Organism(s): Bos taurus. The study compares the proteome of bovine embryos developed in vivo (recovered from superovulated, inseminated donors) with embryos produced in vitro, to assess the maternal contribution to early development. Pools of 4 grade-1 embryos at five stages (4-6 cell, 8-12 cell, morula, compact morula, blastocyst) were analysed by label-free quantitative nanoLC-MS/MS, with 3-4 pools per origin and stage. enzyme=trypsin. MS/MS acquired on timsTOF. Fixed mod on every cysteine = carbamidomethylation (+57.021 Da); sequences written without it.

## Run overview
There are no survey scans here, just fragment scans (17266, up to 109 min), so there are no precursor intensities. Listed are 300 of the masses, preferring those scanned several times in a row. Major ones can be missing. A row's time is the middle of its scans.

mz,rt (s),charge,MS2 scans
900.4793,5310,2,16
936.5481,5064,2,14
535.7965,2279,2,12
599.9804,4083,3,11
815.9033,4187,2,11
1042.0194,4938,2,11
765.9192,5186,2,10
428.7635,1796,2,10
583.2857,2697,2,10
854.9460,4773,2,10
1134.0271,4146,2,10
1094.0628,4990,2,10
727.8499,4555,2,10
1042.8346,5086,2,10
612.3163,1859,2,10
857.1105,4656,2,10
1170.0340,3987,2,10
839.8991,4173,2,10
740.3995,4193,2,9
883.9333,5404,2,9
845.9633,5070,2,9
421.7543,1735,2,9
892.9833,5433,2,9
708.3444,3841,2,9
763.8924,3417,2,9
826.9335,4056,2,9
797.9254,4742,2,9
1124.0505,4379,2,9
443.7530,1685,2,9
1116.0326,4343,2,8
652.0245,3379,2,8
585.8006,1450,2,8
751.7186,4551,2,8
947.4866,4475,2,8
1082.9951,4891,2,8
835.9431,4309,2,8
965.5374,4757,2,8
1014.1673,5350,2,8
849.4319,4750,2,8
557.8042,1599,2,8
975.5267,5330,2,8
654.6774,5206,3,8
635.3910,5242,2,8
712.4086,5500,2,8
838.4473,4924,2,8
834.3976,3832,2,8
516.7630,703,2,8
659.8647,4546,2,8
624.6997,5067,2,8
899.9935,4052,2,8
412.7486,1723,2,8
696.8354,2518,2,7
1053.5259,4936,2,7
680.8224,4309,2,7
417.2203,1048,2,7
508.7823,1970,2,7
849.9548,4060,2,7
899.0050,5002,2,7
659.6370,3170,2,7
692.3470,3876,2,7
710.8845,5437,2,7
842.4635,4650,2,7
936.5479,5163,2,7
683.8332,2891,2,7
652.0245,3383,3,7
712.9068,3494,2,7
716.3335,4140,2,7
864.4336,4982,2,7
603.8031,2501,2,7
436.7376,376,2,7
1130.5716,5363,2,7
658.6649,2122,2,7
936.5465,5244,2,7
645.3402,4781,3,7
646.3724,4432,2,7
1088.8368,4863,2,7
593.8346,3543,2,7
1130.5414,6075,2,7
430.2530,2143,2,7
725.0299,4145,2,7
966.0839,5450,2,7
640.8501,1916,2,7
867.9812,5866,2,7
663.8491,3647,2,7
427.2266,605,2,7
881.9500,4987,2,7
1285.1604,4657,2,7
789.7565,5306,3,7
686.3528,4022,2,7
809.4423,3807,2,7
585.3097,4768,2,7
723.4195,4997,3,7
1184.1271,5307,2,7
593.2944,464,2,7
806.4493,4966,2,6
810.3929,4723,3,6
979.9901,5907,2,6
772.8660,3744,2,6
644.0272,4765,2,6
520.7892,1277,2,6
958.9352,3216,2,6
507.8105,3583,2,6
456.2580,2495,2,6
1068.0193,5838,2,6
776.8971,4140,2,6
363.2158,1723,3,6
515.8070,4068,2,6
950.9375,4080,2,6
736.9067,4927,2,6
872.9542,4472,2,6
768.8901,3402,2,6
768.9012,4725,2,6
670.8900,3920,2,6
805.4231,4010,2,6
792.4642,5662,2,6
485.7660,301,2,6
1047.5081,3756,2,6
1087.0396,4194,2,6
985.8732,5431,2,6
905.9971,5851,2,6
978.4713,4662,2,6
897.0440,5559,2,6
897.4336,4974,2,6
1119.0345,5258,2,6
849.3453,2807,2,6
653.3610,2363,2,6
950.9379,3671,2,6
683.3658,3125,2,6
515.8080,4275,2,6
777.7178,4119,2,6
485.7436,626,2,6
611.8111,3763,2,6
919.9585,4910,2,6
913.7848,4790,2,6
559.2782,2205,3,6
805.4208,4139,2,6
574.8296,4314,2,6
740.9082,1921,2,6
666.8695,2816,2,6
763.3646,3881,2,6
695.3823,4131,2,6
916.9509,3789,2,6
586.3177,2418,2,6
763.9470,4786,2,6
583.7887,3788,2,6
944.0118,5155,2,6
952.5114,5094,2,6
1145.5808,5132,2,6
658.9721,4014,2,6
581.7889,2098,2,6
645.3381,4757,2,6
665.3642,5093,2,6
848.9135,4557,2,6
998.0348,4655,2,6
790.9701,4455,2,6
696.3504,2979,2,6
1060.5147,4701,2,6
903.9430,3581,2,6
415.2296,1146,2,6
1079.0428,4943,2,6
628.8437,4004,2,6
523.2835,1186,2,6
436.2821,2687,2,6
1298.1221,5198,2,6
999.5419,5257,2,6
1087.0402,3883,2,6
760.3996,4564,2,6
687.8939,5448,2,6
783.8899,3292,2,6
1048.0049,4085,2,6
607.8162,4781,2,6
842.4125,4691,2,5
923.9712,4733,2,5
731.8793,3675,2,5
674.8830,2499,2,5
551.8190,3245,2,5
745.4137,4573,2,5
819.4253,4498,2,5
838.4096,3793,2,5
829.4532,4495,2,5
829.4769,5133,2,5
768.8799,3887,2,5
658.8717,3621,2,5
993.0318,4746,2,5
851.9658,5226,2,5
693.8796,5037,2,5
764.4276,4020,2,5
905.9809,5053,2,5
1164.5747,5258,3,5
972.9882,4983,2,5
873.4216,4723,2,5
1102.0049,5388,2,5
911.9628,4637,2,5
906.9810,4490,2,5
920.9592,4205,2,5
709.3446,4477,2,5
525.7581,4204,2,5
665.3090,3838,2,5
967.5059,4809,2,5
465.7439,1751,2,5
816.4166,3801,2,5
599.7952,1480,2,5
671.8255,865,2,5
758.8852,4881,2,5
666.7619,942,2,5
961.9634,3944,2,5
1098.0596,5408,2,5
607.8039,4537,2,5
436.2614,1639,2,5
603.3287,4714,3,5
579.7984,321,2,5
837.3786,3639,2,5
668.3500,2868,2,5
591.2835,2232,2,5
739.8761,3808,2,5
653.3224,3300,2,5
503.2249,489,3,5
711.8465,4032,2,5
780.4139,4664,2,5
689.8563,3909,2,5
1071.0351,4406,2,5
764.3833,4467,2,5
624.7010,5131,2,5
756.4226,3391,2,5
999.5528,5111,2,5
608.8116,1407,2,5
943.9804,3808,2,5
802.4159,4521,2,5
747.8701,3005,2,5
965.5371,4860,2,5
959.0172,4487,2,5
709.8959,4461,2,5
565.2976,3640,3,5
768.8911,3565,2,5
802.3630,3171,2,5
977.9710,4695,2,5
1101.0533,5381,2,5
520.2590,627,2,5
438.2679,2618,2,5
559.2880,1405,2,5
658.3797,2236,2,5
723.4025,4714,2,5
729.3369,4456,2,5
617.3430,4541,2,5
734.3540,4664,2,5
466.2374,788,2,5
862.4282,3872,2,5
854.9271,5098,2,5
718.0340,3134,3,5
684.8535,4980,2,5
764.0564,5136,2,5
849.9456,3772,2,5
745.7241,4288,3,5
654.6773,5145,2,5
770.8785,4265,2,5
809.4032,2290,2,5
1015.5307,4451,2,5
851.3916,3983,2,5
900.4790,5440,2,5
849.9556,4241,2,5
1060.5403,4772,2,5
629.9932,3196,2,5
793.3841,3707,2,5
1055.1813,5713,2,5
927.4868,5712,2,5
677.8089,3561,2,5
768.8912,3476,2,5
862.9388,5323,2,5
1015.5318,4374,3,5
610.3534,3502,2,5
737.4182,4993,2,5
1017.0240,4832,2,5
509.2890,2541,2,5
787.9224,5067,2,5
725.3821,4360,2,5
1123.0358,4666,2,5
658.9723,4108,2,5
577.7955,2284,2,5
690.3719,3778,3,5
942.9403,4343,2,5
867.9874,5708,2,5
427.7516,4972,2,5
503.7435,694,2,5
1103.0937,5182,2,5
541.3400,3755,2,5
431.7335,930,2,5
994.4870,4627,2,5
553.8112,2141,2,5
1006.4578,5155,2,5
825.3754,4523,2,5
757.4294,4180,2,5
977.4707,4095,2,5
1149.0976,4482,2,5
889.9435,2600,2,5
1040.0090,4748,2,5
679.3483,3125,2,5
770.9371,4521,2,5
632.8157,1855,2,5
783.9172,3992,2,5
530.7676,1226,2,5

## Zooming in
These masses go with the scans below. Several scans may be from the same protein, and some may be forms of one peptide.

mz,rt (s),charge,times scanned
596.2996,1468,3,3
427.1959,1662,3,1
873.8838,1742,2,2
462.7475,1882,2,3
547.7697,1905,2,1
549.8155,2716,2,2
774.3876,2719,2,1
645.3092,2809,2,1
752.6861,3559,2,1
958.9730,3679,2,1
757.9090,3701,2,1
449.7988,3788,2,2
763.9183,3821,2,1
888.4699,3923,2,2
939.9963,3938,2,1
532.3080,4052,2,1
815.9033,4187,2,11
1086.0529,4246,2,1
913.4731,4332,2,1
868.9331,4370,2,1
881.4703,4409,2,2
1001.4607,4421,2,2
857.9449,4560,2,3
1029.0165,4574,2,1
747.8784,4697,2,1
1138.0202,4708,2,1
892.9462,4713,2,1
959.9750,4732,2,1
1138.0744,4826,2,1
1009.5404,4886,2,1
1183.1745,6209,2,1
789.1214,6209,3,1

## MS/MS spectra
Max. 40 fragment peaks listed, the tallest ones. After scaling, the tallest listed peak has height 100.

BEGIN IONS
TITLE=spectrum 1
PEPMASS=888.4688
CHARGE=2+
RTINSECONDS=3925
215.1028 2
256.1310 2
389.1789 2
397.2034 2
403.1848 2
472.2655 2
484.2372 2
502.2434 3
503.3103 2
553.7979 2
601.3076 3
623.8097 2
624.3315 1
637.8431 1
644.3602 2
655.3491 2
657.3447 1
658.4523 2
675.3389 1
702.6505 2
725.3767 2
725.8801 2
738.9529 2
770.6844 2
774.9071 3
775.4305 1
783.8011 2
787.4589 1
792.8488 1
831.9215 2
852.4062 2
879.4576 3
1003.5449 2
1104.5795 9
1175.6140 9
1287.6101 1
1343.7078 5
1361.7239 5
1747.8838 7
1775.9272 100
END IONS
Assignments: 397.2034 [b4-18], 484.2372 [b5-18], 502.2434 [b5], 601.3076 [b6], 637.8431 [y11^2], 787.4589 [y6], 831.9215 [y15^2], 879.4576 [p-18^2], 1104.5795 [y9], 1175.6140 [y10], 1343.7078 [y12-18], 1361.7239 [y12], 1775.9272 [p]
Proposed peptide: LDVSSVATDTERLELK
Certainty: 90%
Runners-up: -

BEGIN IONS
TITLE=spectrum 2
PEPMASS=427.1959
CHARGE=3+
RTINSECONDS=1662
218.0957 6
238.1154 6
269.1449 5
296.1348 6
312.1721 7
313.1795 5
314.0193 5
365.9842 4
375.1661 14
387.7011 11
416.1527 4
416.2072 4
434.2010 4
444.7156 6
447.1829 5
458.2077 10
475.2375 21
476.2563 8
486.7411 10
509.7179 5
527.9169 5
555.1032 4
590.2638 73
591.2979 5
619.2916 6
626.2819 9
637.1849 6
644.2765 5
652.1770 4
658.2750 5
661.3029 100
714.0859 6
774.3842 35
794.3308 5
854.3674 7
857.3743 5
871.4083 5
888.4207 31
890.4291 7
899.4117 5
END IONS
Assignments: 312.1721 [y2], 387.7011 [y6^2], 416.1527 [internal DYH], 444.7156 [y7^2], 458.2077 [y3-17], 475.2375 [y3], 590.2638 [y4], 591.2979 [a5], 619.2916 [b5], 644.2765 [y5-17], 661.3029 [y5], 774.3842 [y6], 871.4083 [y7-17], 888.4207 [y7]
Proposed peptide: M(+15.99)IMNLADYHR
Certainty: 55%
Runners-up: MIM(+15.99)NLADYHR [35%]
Localization is not certain.

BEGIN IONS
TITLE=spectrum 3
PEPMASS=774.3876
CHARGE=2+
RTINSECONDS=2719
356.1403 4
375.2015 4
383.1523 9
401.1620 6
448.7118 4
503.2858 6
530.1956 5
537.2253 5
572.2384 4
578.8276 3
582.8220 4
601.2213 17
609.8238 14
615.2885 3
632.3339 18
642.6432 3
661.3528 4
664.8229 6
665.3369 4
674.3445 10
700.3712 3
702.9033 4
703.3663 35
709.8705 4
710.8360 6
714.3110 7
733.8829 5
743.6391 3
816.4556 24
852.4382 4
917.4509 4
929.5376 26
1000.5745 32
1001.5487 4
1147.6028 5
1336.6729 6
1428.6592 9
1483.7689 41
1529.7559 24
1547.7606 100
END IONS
Assignments: 383.1523 [b4-18], 401.1620 [b4], 503.2858 [y4], 530.1956 [b5-18], 601.2213 [b6-18], 609.8238 [y11^2], 632.3339 [y5], 665.3369 [y12-18^2], 674.3445 [y12^2], 703.3663 [y6], 709.8705 [y13^2], 714.3110 [b7-18], 816.4556 [y7], 852.4382 [b9-64], 929.5376 [y8], 1000.5745 [y9], 1147.6028 [y10], 1547.7606 [p]
Proposed peptide: EAEAM(+15.99)ALLAEAERK
Certainty: 99%
Runners-up: -

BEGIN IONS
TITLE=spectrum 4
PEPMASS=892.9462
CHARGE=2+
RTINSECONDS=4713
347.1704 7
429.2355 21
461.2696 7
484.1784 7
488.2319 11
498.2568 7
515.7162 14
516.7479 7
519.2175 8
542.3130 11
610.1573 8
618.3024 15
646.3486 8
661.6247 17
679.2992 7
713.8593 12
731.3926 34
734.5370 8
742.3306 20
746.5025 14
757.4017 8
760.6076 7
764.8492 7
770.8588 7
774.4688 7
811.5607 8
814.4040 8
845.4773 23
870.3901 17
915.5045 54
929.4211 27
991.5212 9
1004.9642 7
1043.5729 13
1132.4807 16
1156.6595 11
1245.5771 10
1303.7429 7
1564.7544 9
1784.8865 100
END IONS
Assignments: 618.3024 [y5], 731.3926 [y6], 742.3306 [b8], 757.4017 [y14^2], 870.3901 [b9], 915.5045 [y8], 1043.5729 [y9], 1156.6595 [y10], 1784.8865 [p]
Proposed peptide: DGVGDGQLQALIDQEVK
Certainty: 90%
Runners-up: -

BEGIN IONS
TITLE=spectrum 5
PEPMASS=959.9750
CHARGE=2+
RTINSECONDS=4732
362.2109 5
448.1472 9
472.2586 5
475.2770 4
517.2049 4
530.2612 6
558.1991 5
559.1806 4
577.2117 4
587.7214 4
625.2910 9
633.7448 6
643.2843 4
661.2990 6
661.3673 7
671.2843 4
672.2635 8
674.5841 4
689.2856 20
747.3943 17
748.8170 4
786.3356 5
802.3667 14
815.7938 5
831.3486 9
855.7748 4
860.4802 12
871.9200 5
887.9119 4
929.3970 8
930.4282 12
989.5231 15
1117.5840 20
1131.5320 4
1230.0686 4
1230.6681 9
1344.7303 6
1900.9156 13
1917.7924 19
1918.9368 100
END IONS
Assignments: 448.1472 [b4], 475.2770 [y4], 558.1991 [b5-18], 559.1806 [b5-17], 625.2910 [b6-64], 671.2843 [b6-18], 672.2635 [b6-17], 689.2856 [b6], 747.3943 [y7], 802.3667 [b7], 860.4802 [y8], 930.4282 [b8], 989.5231 [y9], 1117.5840 [y10], 1230.6681 [y11], 1918.9368 [p]
Proposed peptide: NM(+15.99)ADQIIQEISGQIQSK
Certainty: 90%
Runners-up: -

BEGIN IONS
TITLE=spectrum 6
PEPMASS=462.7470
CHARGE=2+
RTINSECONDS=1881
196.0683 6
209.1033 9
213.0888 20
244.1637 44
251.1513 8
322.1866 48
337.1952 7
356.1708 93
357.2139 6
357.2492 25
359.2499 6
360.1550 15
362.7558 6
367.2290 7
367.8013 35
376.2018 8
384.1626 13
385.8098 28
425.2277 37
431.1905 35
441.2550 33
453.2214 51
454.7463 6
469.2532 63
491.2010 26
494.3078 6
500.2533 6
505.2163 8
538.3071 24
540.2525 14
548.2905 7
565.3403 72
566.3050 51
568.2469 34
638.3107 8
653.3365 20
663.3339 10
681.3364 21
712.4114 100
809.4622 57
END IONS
Assignments: 209.1033 [internal AH], 213.0888 [b2], 244.1637 [y2], 251.1513 [internal HL], 322.1866 [internal AHL], 356.1708 [internal FAH], 357.2492 [y3], 360.1550 [b3], 431.1905 [b4], 453.2214 [internal PFAH], 469.2532 [internal FAHL], 494.3078 [y4], 540.2525 [a5], 565.3403 [y5], 566.3050 [internal PFAHL], 568.2469 [b5], 653.3365 [a6], 663.3339 [b6-18], 681.3364 [b6], 712.4114 [y6], 809.4622 [y7]
Proposed peptide: DPFAHLPK
Certainty: 99%
Runners-up: -

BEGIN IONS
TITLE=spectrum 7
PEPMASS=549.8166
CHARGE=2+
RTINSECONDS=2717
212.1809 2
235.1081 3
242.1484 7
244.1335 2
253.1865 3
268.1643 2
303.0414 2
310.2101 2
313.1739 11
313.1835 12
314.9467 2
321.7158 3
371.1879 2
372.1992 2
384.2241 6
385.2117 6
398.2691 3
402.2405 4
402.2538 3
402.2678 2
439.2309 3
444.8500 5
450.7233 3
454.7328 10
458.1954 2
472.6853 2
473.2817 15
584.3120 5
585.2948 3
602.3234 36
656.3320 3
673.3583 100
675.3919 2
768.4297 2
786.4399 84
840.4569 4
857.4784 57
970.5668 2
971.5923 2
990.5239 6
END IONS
Assignments: 242.1484 [b3], 313.1835 [b4], 371.1879 [internal AEAV], 385.2117 [y3-17], 402.2405 [y3], 473.2817 [y4], 584.3120 [y5-18], 585.2948 [y5-17], 602.3234 [y5], 656.3320 [y6-17], 673.3583 [y6], 768.4297 [y7-18], 786.4399 [y7], 840.4569 [y8-17], 857.4784 [y8], 970.5668 [y9]
Proposed peptide: GALALAEAVQR
Certainty: 99%
Runners-up: -

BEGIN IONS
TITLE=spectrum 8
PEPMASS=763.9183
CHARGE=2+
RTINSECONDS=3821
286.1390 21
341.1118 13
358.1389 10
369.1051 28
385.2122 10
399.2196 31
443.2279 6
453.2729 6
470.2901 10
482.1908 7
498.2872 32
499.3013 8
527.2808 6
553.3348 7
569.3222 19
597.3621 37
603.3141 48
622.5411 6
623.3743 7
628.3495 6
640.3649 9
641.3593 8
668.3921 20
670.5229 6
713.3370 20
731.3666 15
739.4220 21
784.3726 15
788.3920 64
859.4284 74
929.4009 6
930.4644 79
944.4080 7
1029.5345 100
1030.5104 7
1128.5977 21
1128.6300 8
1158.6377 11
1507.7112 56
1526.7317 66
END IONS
Assignments: 286.1390 [b3], 358.1389 [internal PEM], 399.2196 [b4], 470.2901 [a5], 498.2872 [b5], 597.3621 [b6], 603.3141 [y5], 668.3921 [b7], 731.3666 [y6], 739.4220 [b8], 788.3920 [y7], 859.4284 [y8], 930.4644 [y9], 1029.5345 [y10], 1128.5977 [y11]
Proposed peptide: GDILVVAAGQPEMVK
Certainty: 99%
Runners-up: -

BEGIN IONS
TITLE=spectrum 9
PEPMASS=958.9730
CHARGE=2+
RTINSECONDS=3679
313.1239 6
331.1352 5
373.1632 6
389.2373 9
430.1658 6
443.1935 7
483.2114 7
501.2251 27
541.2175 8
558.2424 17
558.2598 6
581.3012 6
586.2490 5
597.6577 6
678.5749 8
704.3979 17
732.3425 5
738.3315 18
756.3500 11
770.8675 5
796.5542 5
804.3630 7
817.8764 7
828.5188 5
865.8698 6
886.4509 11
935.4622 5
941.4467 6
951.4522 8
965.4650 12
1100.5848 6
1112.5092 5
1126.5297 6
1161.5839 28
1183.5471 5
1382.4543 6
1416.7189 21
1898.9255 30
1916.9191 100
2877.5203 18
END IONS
Assignments: 389.2373 [y3], 483.2114 [b5-18], 501.2251 [b5], 541.2175 [b6-17], 558.2598 [b6], 581.3012 [y10^2], 704.3979 [y6], 738.3315 [b8-18], 756.3500 [b8], 935.4622 [b10-17], 965.4650 [y8], 1112.5092 [b11], 1161.5839 [y10], 1416.7189 [y13]
Proposed peptide: AVDSQGPTPVCTPAFLEK
Certainty: 90%
Runners-up: -

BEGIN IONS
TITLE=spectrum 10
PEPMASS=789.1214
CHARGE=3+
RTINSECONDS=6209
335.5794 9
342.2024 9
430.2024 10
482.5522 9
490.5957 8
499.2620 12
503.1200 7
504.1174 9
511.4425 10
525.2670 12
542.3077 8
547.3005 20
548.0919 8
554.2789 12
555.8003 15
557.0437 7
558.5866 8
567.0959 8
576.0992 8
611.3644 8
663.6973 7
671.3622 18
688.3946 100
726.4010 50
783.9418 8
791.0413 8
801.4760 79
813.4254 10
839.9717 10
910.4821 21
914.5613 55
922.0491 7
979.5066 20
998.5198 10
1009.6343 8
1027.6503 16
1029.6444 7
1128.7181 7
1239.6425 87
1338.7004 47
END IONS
Assignments: 342.2024 [internal LEV], 554.2789 [b5], 671.3622 [y6-17], 688.3946 [y6], 801.4760 [y7], 910.4821 [b9], 914.5613 [y8], 979.5066 [b10-18], 1009.6343 [y9-18], 1027.6503 [y9], 1239.6425 [b12], 1338.7004 [b13]
Proposed peptide: IPEDVSGLVSLEVLILSNNLLK
Certainty: 90%
Runners-up: -

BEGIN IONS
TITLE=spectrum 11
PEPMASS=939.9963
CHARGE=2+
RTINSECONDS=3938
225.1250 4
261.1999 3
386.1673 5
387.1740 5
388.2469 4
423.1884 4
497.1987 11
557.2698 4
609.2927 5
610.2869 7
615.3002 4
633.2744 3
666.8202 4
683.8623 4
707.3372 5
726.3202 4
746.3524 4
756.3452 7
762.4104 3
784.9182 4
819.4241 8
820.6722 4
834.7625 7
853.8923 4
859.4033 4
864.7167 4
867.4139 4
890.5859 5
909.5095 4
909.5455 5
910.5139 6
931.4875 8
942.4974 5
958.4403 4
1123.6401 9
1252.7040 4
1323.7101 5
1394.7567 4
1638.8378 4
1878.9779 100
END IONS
Assignments: 225.1250 [b2-17], 386.1673 [internal DQAA], 609.2927 [b6-18], 756.3452 [b7], 819.4241 [y16^2], 909.5095 [y9], 931.4875 [p-17^2], 1123.6401 [y11], 1323.7101 [y13], 1394.7567 [y14], 1878.9779 [p]
Proposed peptide: LQDQAAETIEALHAAGLK
Certainty: 90%
Runners-up: -

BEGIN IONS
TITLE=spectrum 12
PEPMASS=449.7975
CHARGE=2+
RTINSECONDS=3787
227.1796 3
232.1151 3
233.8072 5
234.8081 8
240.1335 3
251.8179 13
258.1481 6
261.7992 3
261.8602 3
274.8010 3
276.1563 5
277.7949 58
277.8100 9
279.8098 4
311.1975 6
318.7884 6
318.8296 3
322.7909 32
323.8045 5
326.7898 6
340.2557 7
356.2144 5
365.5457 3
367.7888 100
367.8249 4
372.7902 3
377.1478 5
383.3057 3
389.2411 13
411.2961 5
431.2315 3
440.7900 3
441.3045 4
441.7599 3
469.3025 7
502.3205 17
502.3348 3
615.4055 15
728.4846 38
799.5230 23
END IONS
Assignments: 258.1481 [y2-18], 276.1563 [y2], 340.2557 [internal LLL], 356.2144 [internal LLE], 389.2411 [y3], 411.2961 [internal ALLL], 440.7900 [p-18^2], 469.3025 [internal LLLE], 502.3205 [y4], 615.4055 [y5], 728.4846 [y6], 799.5230 [y7]
Proposed peptide: VALLLLEK
Certainty: 99%
Runners-up: -

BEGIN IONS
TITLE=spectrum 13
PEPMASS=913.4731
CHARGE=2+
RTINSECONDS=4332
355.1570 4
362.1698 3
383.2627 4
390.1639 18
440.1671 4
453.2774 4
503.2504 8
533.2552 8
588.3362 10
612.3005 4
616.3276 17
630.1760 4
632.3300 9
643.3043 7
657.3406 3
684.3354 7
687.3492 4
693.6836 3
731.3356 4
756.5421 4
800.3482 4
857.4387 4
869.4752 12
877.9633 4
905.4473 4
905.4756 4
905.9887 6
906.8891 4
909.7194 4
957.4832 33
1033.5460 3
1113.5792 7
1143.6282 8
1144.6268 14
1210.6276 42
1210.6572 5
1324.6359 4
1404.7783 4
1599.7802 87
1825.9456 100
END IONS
Assignments: 390.1639 [internal PEY], 453.2774 [b4], 503.2504 [internal LPEY], 533.2552 [y4], 588.3362 [a5], 616.3276 [b5], 632.3300 [y5], 643.3043 [internal PEYPGV], 687.3492 [y12^2], 869.4752 [b8], 957.4832 [y8], 1113.5792 [y10], 1210.6276 [y11], 1599.7802 [y14], 1825.9456 [p]
Proposed peptide: LLPEYPGVPLDVQEEK
Certainty: 90%
Runners-up: -

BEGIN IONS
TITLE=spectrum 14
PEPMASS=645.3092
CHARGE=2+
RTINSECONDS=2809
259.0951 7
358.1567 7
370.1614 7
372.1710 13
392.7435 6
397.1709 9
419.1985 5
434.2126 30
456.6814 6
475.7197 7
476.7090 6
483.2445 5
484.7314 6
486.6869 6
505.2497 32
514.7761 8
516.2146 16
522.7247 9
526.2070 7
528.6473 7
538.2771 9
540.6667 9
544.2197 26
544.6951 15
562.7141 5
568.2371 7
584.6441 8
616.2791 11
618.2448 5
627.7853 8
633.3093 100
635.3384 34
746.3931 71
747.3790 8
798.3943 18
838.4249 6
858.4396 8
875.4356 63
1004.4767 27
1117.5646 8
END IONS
Assignments: 358.1567 [internal DLE], 372.1710 [internal LEE], 397.1709 [b4-18], 434.2126 [y3], 505.2497 [y4], 526.2070 [b5-18], 544.2197 [b5], 616.2791 [y5-17], 633.3093 [y5], 746.3931 [y6], 875.4356 [y7], 1004.4767 [y8], 1117.5646 [y9]
Proposed peptide: GDLEELQAQMR
Certainty: 99%
Runners-up: -

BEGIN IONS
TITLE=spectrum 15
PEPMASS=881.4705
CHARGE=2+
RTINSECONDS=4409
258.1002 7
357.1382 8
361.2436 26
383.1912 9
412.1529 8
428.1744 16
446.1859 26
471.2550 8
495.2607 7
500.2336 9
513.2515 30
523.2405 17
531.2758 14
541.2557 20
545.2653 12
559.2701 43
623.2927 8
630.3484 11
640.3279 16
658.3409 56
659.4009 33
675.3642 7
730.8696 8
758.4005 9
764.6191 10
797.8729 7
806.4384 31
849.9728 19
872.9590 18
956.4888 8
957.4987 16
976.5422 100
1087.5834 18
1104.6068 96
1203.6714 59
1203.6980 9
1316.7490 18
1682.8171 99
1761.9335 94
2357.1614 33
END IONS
Assignments: 357.1382 [b4-18], 361.2436 [y3], 428.1744 [b5-18], 446.1859 [b5], 531.2758 [a6], 541.2557 [b6-18], 559.2701 [b6], 640.3279 [b7-18], 658.3409 [b7], 659.4009 [y7], 806.4384 [y8], 872.9590 [p-17^2], 956.4888 [b10], 976.5422 [y10], 1087.5834 [y11-17], 1104.6068 [y11], 1203.6714 [y12], 1316.7490 [y13], 1761.9335 [p]
Proposed peptide: STGEALVQGLM(+15.99)GAAVTLK
Certainty: 90%
Runners-up: -

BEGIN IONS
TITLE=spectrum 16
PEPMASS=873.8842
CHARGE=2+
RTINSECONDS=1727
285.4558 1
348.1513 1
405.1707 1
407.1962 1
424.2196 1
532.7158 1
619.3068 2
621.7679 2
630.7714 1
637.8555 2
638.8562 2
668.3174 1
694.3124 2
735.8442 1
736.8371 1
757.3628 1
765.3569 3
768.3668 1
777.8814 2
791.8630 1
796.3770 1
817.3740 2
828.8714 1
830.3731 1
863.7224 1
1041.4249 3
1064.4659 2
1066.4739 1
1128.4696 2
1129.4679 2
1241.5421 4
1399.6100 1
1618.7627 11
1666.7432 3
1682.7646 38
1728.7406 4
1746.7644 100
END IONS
Assignments: 768.3668 [b6], 1066.4739 [y9], 1618.7627 [y13]
Proposed peptide: QNKYFSM(+15.99)SAEFHNK
Certainty: 40%
Runners-up: -

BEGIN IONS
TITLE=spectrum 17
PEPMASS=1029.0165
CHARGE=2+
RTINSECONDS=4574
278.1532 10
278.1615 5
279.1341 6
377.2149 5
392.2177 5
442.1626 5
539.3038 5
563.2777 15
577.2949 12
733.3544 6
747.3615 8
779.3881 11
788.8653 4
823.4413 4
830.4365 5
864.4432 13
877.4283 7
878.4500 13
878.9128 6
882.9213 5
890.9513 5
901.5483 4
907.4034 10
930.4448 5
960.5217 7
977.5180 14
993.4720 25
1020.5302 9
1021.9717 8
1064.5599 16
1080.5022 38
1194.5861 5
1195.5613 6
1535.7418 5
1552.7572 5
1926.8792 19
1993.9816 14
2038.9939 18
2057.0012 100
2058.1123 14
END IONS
Assignments: 278.1532 [y2], 377.2149 [y3], 563.2777 [y5], 577.2949 [b5], 733.3544 [b7-18], 864.4432 [b8], 877.4283 [y16-18^2], 977.5180 [b9], 993.4720 [y9], 1064.5599 [b10], 1080.5022 [y10]
Proposed peptide: VVSQYSSLLSPM(+15.99)SVDAVMK
Certainty: 90%
Runners-up: -

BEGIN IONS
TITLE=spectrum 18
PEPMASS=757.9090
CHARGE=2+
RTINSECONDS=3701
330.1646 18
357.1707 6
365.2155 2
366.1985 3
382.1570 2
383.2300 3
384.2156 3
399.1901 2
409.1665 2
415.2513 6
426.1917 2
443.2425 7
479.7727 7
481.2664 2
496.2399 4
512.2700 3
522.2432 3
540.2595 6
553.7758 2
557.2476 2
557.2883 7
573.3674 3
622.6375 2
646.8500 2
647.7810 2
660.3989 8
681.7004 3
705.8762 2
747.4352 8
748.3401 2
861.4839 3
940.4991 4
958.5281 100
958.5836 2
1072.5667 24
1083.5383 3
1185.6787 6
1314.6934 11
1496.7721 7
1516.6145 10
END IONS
Assignments: 330.1646 [b3], 365.2155 [y7-18^2], 415.2513 [a4], 443.2425 [b4], 479.7727 [y9^2], 540.2595 [b5-17], 557.2883 [b5], 573.3674 [y5], 660.3989 [y6], 705.8762 [y13-17^2], 747.4352 [y7], 861.4839 [y8], 958.5281 [y9], 1072.5667 [y10], 1314.6934 [y12]
Proposed peptide: SLELNPNSSTALLR
Certainty: 99%
Runners-up: -

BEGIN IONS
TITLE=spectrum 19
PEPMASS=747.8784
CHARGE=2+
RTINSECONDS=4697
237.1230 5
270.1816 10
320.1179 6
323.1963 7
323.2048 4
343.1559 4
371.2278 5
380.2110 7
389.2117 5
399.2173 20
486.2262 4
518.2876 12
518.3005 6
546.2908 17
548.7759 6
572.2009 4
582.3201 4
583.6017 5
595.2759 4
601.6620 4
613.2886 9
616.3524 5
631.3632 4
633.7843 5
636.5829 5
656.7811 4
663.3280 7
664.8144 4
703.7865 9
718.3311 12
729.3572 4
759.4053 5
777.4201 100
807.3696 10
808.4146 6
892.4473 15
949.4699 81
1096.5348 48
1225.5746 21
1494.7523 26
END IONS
Assignments: 270.1816 [b3], 343.1559 [internal PTGS], 371.2278 [a4], 380.2110 [y7-18^2], 389.2117 [y7^2], 399.2173 [b4], 546.2908 [b5], 548.7759 [y10^2], 613.2886 [y11^2], 718.3311 [b7], 759.4053 [y7-18], 777.4201 [y7], 892.4473 [y8], 949.4699 [y9], 1096.5348 [y10], 1225.5746 [y11], 1494.7523 [p]
Proposed peptide: LGVEFGDPTGSLFR
Certainty: 90%
Runners-up: -

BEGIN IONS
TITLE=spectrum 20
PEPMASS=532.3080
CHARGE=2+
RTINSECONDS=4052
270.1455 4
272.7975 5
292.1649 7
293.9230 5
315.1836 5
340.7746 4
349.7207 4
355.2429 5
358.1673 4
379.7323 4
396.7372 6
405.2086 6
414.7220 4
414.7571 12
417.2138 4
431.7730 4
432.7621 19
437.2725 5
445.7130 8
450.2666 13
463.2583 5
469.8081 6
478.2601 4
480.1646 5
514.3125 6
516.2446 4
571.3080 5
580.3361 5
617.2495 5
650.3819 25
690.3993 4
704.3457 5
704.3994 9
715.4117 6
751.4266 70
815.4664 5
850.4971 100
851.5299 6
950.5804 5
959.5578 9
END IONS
Assignments: 450.2666 [y4], 650.3819 [y6], 751.4266 [y7], 850.4971 [y8]
Proposed peptide: NVVTSIFGVK
Certainty: 90%
Runners-up: -

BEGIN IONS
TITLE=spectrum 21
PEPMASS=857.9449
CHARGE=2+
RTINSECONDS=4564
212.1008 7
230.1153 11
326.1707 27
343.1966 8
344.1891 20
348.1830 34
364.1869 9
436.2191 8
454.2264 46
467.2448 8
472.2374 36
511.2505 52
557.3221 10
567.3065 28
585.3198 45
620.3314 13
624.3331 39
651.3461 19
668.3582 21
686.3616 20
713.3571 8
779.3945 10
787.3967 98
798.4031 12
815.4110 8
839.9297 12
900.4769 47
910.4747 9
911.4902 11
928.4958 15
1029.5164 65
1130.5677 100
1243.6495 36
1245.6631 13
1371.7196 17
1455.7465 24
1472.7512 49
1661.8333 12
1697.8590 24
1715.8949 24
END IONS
Assignments: 326.1707 [b3-18], 343.1966 [internal LTQ], 348.1830 [y3], 364.1869 [internal LYS], 454.2264 [b4-18], 472.2374 [b4], 511.2505 [y4], 557.3221 [a5], 567.3065 [b5-18], 585.3198 [b5], 624.3331 [y5], 668.3582 [b6-18], 686.3616 [b6], 787.3967 [y6], 815.4110 [b7], 900.4769 [y7], 910.4747 [b8-18], 928.4958 [b8], 1029.5164 [y8], 1130.5677 [y9], 1243.6495 [y10], 1371.7196 [y11], 1455.7465 [y12-17], 1472.7512 [y12]
Proposed peptide: ELTQLTELYLYSNK
Certainty: 99%
Runners-up: -

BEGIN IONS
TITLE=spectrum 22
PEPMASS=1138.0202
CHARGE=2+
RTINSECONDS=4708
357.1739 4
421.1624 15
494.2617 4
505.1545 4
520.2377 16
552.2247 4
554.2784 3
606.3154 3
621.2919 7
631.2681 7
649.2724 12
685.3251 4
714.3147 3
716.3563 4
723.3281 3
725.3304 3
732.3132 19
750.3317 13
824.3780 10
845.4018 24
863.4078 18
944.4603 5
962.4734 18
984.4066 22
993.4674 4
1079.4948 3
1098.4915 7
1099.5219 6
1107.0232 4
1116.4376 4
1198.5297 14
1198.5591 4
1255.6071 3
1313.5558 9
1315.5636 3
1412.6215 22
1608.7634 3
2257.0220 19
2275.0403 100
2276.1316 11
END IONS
Assignments: 357.1739 [internal QVE], 421.1624 [b3], 520.2377 [b4], 631.2681 [b5-18], 649.2724 [b5], 723.3281 [y6], 732.3132 [b6-18], 750.3317 [b6], 824.3780 [y7], 845.4018 [b7-18], 863.4078 [b7], 944.4603 [b8-18], 962.4734 [b8], 984.4066 [y8], 1079.4948 [y9-18], 1198.5297 [y10], 1313.5558 [y11], 1412.6215 [y12], 1608.7634 [y14-18], 2275.0403 [p]
Proposed peptide: EYQVETIVDTLCTNM(+15.99)LSDK
Certainty: 99%
Runners-up: -

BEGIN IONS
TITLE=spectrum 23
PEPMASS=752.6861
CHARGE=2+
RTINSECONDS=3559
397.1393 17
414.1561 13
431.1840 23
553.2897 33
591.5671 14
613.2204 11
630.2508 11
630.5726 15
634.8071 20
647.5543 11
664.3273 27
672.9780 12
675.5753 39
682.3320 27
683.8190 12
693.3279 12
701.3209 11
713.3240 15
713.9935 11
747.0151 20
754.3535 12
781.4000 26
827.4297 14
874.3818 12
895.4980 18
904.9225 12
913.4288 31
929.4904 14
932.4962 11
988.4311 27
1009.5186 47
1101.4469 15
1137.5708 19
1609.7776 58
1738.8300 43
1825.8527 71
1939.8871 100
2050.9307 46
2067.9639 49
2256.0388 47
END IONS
Assignments: none
Proposed peptide: unassigned

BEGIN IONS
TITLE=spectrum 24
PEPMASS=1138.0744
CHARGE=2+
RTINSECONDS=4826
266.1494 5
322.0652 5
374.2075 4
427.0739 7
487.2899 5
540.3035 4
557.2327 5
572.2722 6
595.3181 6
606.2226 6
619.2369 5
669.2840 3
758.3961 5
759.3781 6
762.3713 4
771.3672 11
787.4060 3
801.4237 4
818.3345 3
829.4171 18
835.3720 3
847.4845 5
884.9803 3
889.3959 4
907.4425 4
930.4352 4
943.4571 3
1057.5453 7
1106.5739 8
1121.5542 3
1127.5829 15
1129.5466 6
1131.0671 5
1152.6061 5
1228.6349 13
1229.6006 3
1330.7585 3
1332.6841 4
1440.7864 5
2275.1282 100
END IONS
Assignments: 557.2327 [b5-18], 595.3181 [y5], 771.3672 [b7-64], 818.3345 [b7-17], 829.4171 [y7], 835.3720 [b7], 930.4352 [b8-18], 943.4571 [y8], 1127.5829 [y10], 1129.5466 [p-17^2], 1228.6349 [y11], 1332.6841 [b12], 1440.7864 [y13]
Proposed peptide: LMNESLM(+15.99)LVTALNPHIGYDK
Certainty: 85%
Runners-up: -

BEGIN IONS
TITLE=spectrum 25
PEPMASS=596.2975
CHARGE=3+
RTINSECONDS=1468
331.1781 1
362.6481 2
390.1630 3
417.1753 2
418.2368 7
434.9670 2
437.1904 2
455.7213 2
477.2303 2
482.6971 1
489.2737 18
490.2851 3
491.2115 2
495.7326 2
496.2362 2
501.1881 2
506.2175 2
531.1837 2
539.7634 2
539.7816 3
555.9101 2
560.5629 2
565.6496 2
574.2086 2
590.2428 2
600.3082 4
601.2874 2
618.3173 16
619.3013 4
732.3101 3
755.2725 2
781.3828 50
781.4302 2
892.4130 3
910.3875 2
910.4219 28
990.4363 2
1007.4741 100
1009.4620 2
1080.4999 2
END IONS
Assignments: none
Proposed peptide: not identified

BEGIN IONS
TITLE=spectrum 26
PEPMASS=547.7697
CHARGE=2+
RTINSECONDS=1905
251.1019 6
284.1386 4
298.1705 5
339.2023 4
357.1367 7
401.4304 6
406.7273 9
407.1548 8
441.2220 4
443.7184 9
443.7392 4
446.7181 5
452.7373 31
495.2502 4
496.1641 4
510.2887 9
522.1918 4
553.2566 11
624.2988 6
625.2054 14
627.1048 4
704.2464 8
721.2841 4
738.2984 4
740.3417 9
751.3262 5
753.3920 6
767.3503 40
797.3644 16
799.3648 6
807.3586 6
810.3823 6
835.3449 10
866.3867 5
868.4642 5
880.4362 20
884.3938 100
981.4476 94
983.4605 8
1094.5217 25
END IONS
Assignments: 251.1019 [internal YS], 298.1705 [b3], 357.1367 [internal PSGD], 510.2887 [y4], 740.3417 [y6], 797.3644 [y7], 835.3449 [b8], 866.3867 [y8-18], 884.3938 [y8], 981.4476 [y9]
Proposed peptide: LPSGDDYSLK
Certainty: 99%
Runners-up: -

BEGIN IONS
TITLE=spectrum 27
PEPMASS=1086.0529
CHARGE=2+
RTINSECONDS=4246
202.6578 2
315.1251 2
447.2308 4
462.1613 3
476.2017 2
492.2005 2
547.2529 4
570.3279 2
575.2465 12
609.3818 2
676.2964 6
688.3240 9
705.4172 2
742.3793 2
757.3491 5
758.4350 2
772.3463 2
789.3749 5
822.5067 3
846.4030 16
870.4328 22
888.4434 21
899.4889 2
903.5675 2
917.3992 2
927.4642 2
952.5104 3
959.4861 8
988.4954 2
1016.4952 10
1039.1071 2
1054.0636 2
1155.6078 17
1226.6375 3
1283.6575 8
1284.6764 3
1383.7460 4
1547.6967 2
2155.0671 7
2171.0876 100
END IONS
Assignments: 315.1251 [internal DQA], 447.2308 [y5], 462.1613 [internal M(+15.99)DQA], 547.2529 [a5], 575.2465 [b5], 676.2964 [y7], 688.3240 [b6], 742.3793 [y16^2], 772.3463 [b7-17], 789.3749 [b7], 846.4030 [y9], 870.4328 [b8-18], 888.4434 [b8], 927.4642 [b9-18], 959.4861 [y10], 1016.4952 [b10], 1155.6078 [y12], 1226.6375 [y13], 1283.6575 [y14], 2171.0876 [p]
Proposed peptide: IM(+15.99)DQALTVGAPVIGLNDSGGAR
Certainty: 90%
Runners-up: -

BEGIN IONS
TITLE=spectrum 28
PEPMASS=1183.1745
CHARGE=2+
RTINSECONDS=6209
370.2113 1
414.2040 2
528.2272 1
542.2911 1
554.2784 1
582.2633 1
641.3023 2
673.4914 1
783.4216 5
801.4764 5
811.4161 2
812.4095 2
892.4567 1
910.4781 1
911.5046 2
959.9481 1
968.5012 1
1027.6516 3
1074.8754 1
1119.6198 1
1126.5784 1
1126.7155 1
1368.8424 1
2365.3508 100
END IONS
Same neutral mass as scan 10, in a different charge state and at about the same time. The peaks in common include scan 10's b5, b9, y7 and y9.
Assignments: 554.2784 [b5], 641.3023 [b6], 783.4216 [a8], 801.4764 [y7], 811.4161 [b8], 910.4781 [b9], 1027.6516 [y9], 1126.7155 [y10], 1368.8424 [y12], 2365.3508 [p]
Proposed peptide: IPEDVSGLVSLEVLILSNNLLK
Certainty: 90%
Runners-up: -

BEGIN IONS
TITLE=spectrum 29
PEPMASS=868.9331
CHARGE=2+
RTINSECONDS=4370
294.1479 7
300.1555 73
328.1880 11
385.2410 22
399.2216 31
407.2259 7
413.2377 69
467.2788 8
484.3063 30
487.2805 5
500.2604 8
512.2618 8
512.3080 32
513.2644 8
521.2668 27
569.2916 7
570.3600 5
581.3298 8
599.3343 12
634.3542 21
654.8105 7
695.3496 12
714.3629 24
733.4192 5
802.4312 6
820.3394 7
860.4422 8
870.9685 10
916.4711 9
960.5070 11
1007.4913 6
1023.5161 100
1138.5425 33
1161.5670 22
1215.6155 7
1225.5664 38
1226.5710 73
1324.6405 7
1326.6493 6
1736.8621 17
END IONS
Assignments: 294.1479 [y2], 300.1555 [b3], 328.1880 [internal DLV], 385.2410 [a4], 407.2259 [y3], 413.2377 [b4], 512.2618 [y8^2], 512.3080 [b5], 521.2668 [y4], 570.3600 [y5-64], 581.3298 [b6-18], 599.3343 [b6], 634.3542 [y5], 714.3629 [b7], 733.4192 [y6-64], 860.4422 [p-17^2], 1023.5161 [y8], 1138.5425 [y9], 1161.5670 [y10-64], 1225.5664 [y10], 1324.6405 [y11], 1736.8621 [p]
Proposed peptide: ALDLVSDPEYINLM(+15.99)K
Certainty: 99%
Runners-up: -

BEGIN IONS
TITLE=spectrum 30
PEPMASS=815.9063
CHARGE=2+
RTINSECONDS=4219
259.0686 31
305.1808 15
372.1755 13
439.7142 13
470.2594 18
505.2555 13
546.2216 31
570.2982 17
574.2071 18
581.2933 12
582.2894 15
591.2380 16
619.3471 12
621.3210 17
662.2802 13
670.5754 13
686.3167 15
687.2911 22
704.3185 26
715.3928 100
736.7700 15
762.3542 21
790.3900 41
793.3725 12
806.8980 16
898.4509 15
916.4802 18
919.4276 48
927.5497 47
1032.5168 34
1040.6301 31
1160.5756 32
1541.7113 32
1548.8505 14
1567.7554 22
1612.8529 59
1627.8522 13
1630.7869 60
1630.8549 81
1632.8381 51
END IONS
Assignments: 305.1808 [y3], 372.1755 [b3], 470.2594 [internal LEVQ], 505.2555 [y5], 581.2933 [b5-18], 621.3210 [y12-18^2], 790.3900 [y8], 806.8980 [p-18^2], 919.4276 [y9], 1032.5168 [y10], 1160.5756 [y11]
Proposed peptide: ELEVQLEDAVAEASK
Certainty: 99%
Runners-up: -
Probable co-eluting peptide: QM(+15.99)TDVLLVPATDALK, charge 2, m/z 815.93; its peaks: 591.2380 [b5], 715.3928 [y7], 916.4802 [b8], 927.5497 [y9], 1040.6301 [y10]

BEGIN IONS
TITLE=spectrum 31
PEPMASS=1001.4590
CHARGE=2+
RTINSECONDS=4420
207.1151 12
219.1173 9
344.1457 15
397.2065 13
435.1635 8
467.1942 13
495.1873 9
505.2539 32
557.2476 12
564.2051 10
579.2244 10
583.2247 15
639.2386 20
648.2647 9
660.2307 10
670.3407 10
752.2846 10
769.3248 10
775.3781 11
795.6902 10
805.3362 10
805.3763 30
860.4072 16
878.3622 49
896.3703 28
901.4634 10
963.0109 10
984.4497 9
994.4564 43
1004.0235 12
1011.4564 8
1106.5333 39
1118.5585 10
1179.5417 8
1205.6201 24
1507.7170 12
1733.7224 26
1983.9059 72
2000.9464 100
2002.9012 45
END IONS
Assignments: 207.1151 [a2], 467.1942 [a4], 495.1873 [b4], 505.2539 [y5], 564.2051 [b5-18], 639.2386 [b6], 805.3763 [y7], 878.3622 [b9-18], 896.3703 [b9], 1106.5333 [y10], 1179.5417 [b12-18], 1205.6201 [y11], 1507.7170 [y15]
Proposed peptide: SFMESGGTVLSTNWSDVGK
Certainty: 90%
Runners-up: -

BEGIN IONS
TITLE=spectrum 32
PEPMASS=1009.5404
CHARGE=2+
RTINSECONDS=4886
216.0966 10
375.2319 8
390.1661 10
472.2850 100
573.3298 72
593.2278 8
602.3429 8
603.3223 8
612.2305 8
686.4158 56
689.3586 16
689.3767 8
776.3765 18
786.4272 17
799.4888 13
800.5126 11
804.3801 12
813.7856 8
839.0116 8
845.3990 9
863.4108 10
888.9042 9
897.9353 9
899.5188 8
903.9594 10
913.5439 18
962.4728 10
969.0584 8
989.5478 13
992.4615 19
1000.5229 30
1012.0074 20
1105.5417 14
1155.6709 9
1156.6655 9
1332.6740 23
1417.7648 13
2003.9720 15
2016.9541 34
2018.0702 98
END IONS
Assignments: 375.2319 [y3], 390.1661 [internal ELM(+15.99)], 472.2850 [y4], 573.3298 [y5], 686.4158 [y6], 689.3586 [b6], 776.3765 [b7], 799.4888 [y7], 845.3990 [b8-18], 863.4108 [b8], 913.5439 [y8], 992.4615 [b9], 1000.5229 [p-18^2], 1105.5417 [b10], 1155.6709 [y10], 1156.6655 [y10 isotope], 1332.6740 [b12], 2018.0702 [p]
Proposed peptide: LVELM(+15.99)SSSELNILTPSLR
Certainty: 99%
Runners-up: -

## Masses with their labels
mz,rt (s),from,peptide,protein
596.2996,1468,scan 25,unlabelled,-
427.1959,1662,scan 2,M(+15.99)IMNLADYHR (site uncertain),KHDC3L
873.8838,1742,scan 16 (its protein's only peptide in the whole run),QNKYFSM(+15.99)SAEFHNK (only a guess),"Sushi domain-containing protein (A0AAA9T839), if the peptide is right (rests on one peptide)"
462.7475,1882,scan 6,DPFAHLPK,EEF1G
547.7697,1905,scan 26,LPSGDDYSLK,SUGT1
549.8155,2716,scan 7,GALALAEAVQR,MTHFD1
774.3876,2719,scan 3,EAEAM(+15.99)ALLAEAERK,NAPA
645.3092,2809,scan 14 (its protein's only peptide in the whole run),GDLEELQAQMR,OPA3 (rests on one peptide)
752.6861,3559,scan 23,unlabelled,-
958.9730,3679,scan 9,AVDSQGPTPVCTPAFLEK,NIFK
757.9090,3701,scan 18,SLELNPNSSTALLR,SUGT1
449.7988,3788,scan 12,VALLLLEK,AFG3L2
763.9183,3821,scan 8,GDILVVAAGQPEMVK,MTHFD1
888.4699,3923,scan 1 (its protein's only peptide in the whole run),LDVSSVATDTERLELK,LRBA (rests on one peptide)
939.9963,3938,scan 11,LQDQAAETIEALHAAGLK,ATP11C
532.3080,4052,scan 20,NVVTSIFGVK,IARS1
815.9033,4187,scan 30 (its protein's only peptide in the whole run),ELEVQLEDAVAEASK,CDC42BPB (rests on one peptide)
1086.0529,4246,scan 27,IM(+15.99)DQALTVGAPVIGLNDSGGAR,PCCB
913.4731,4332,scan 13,LLPEYPGVPLDVQEEK,DHFR
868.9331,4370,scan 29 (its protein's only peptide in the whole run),ALDLVSDPEYINLM(+15.99)K,MINDY3 (rests on one peptide)
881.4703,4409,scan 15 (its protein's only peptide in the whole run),STGEALVQGLM(+15.99)GAAVTLK,COQ9 (rests on one peptide)
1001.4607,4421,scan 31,SFMESGGTVLSTNWSDVGK,SUGT1
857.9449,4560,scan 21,ELTQLTELYLYSNK,SHOC2
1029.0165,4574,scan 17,VVSQYSSLLSPM(+15.99)SVDAVMK,CCT4
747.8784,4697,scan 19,LGVEFGDPTGSLFR,PDE12
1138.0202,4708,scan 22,EYQVETIVDTLCTNM(+15.99)LSDK,CAND1
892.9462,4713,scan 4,DGVGDGQLQALIDQEVK,PIWIL3
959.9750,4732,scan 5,NM(+15.99)ADQIIQEISGQIQSK,TKT
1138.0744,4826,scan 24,LMNESLM(+15.99)LVTALNPHIGYDK,"Fumarate hydratase, mitochondrial (Q148D3)"
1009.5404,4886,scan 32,LVELM(+15.99)SSSELNILTPSLR,KPNA7
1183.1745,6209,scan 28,IPEDVSGLVSLEVLILSNNLLK,SHOC2
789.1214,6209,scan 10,IPEDVSGLVSLEVLILSNNLLK,SHOC2

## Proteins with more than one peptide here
- Scans 7 and 8: 2 peptides of C-1-tetrahydrofolate synthase, cytoplasmic (MTHFD1, A4FUD0). These scans cover residues 209-223 and 794-804 of its 935 residues.
- Scans 10, 21 and 28: 2 peptides of Leucine-rich repeat protein SHOC-2 (SHOC2, A6QLV3). These scans cover residues 121-134 and 417-438 of its 582 residues.
- Scans 18, 26 and 31: 3 peptides of Protein SGT1 homolog (SUGT1, Q2KIK0). These scans cover residues 72-85, 185-194 and 304-322 of its 338 residues.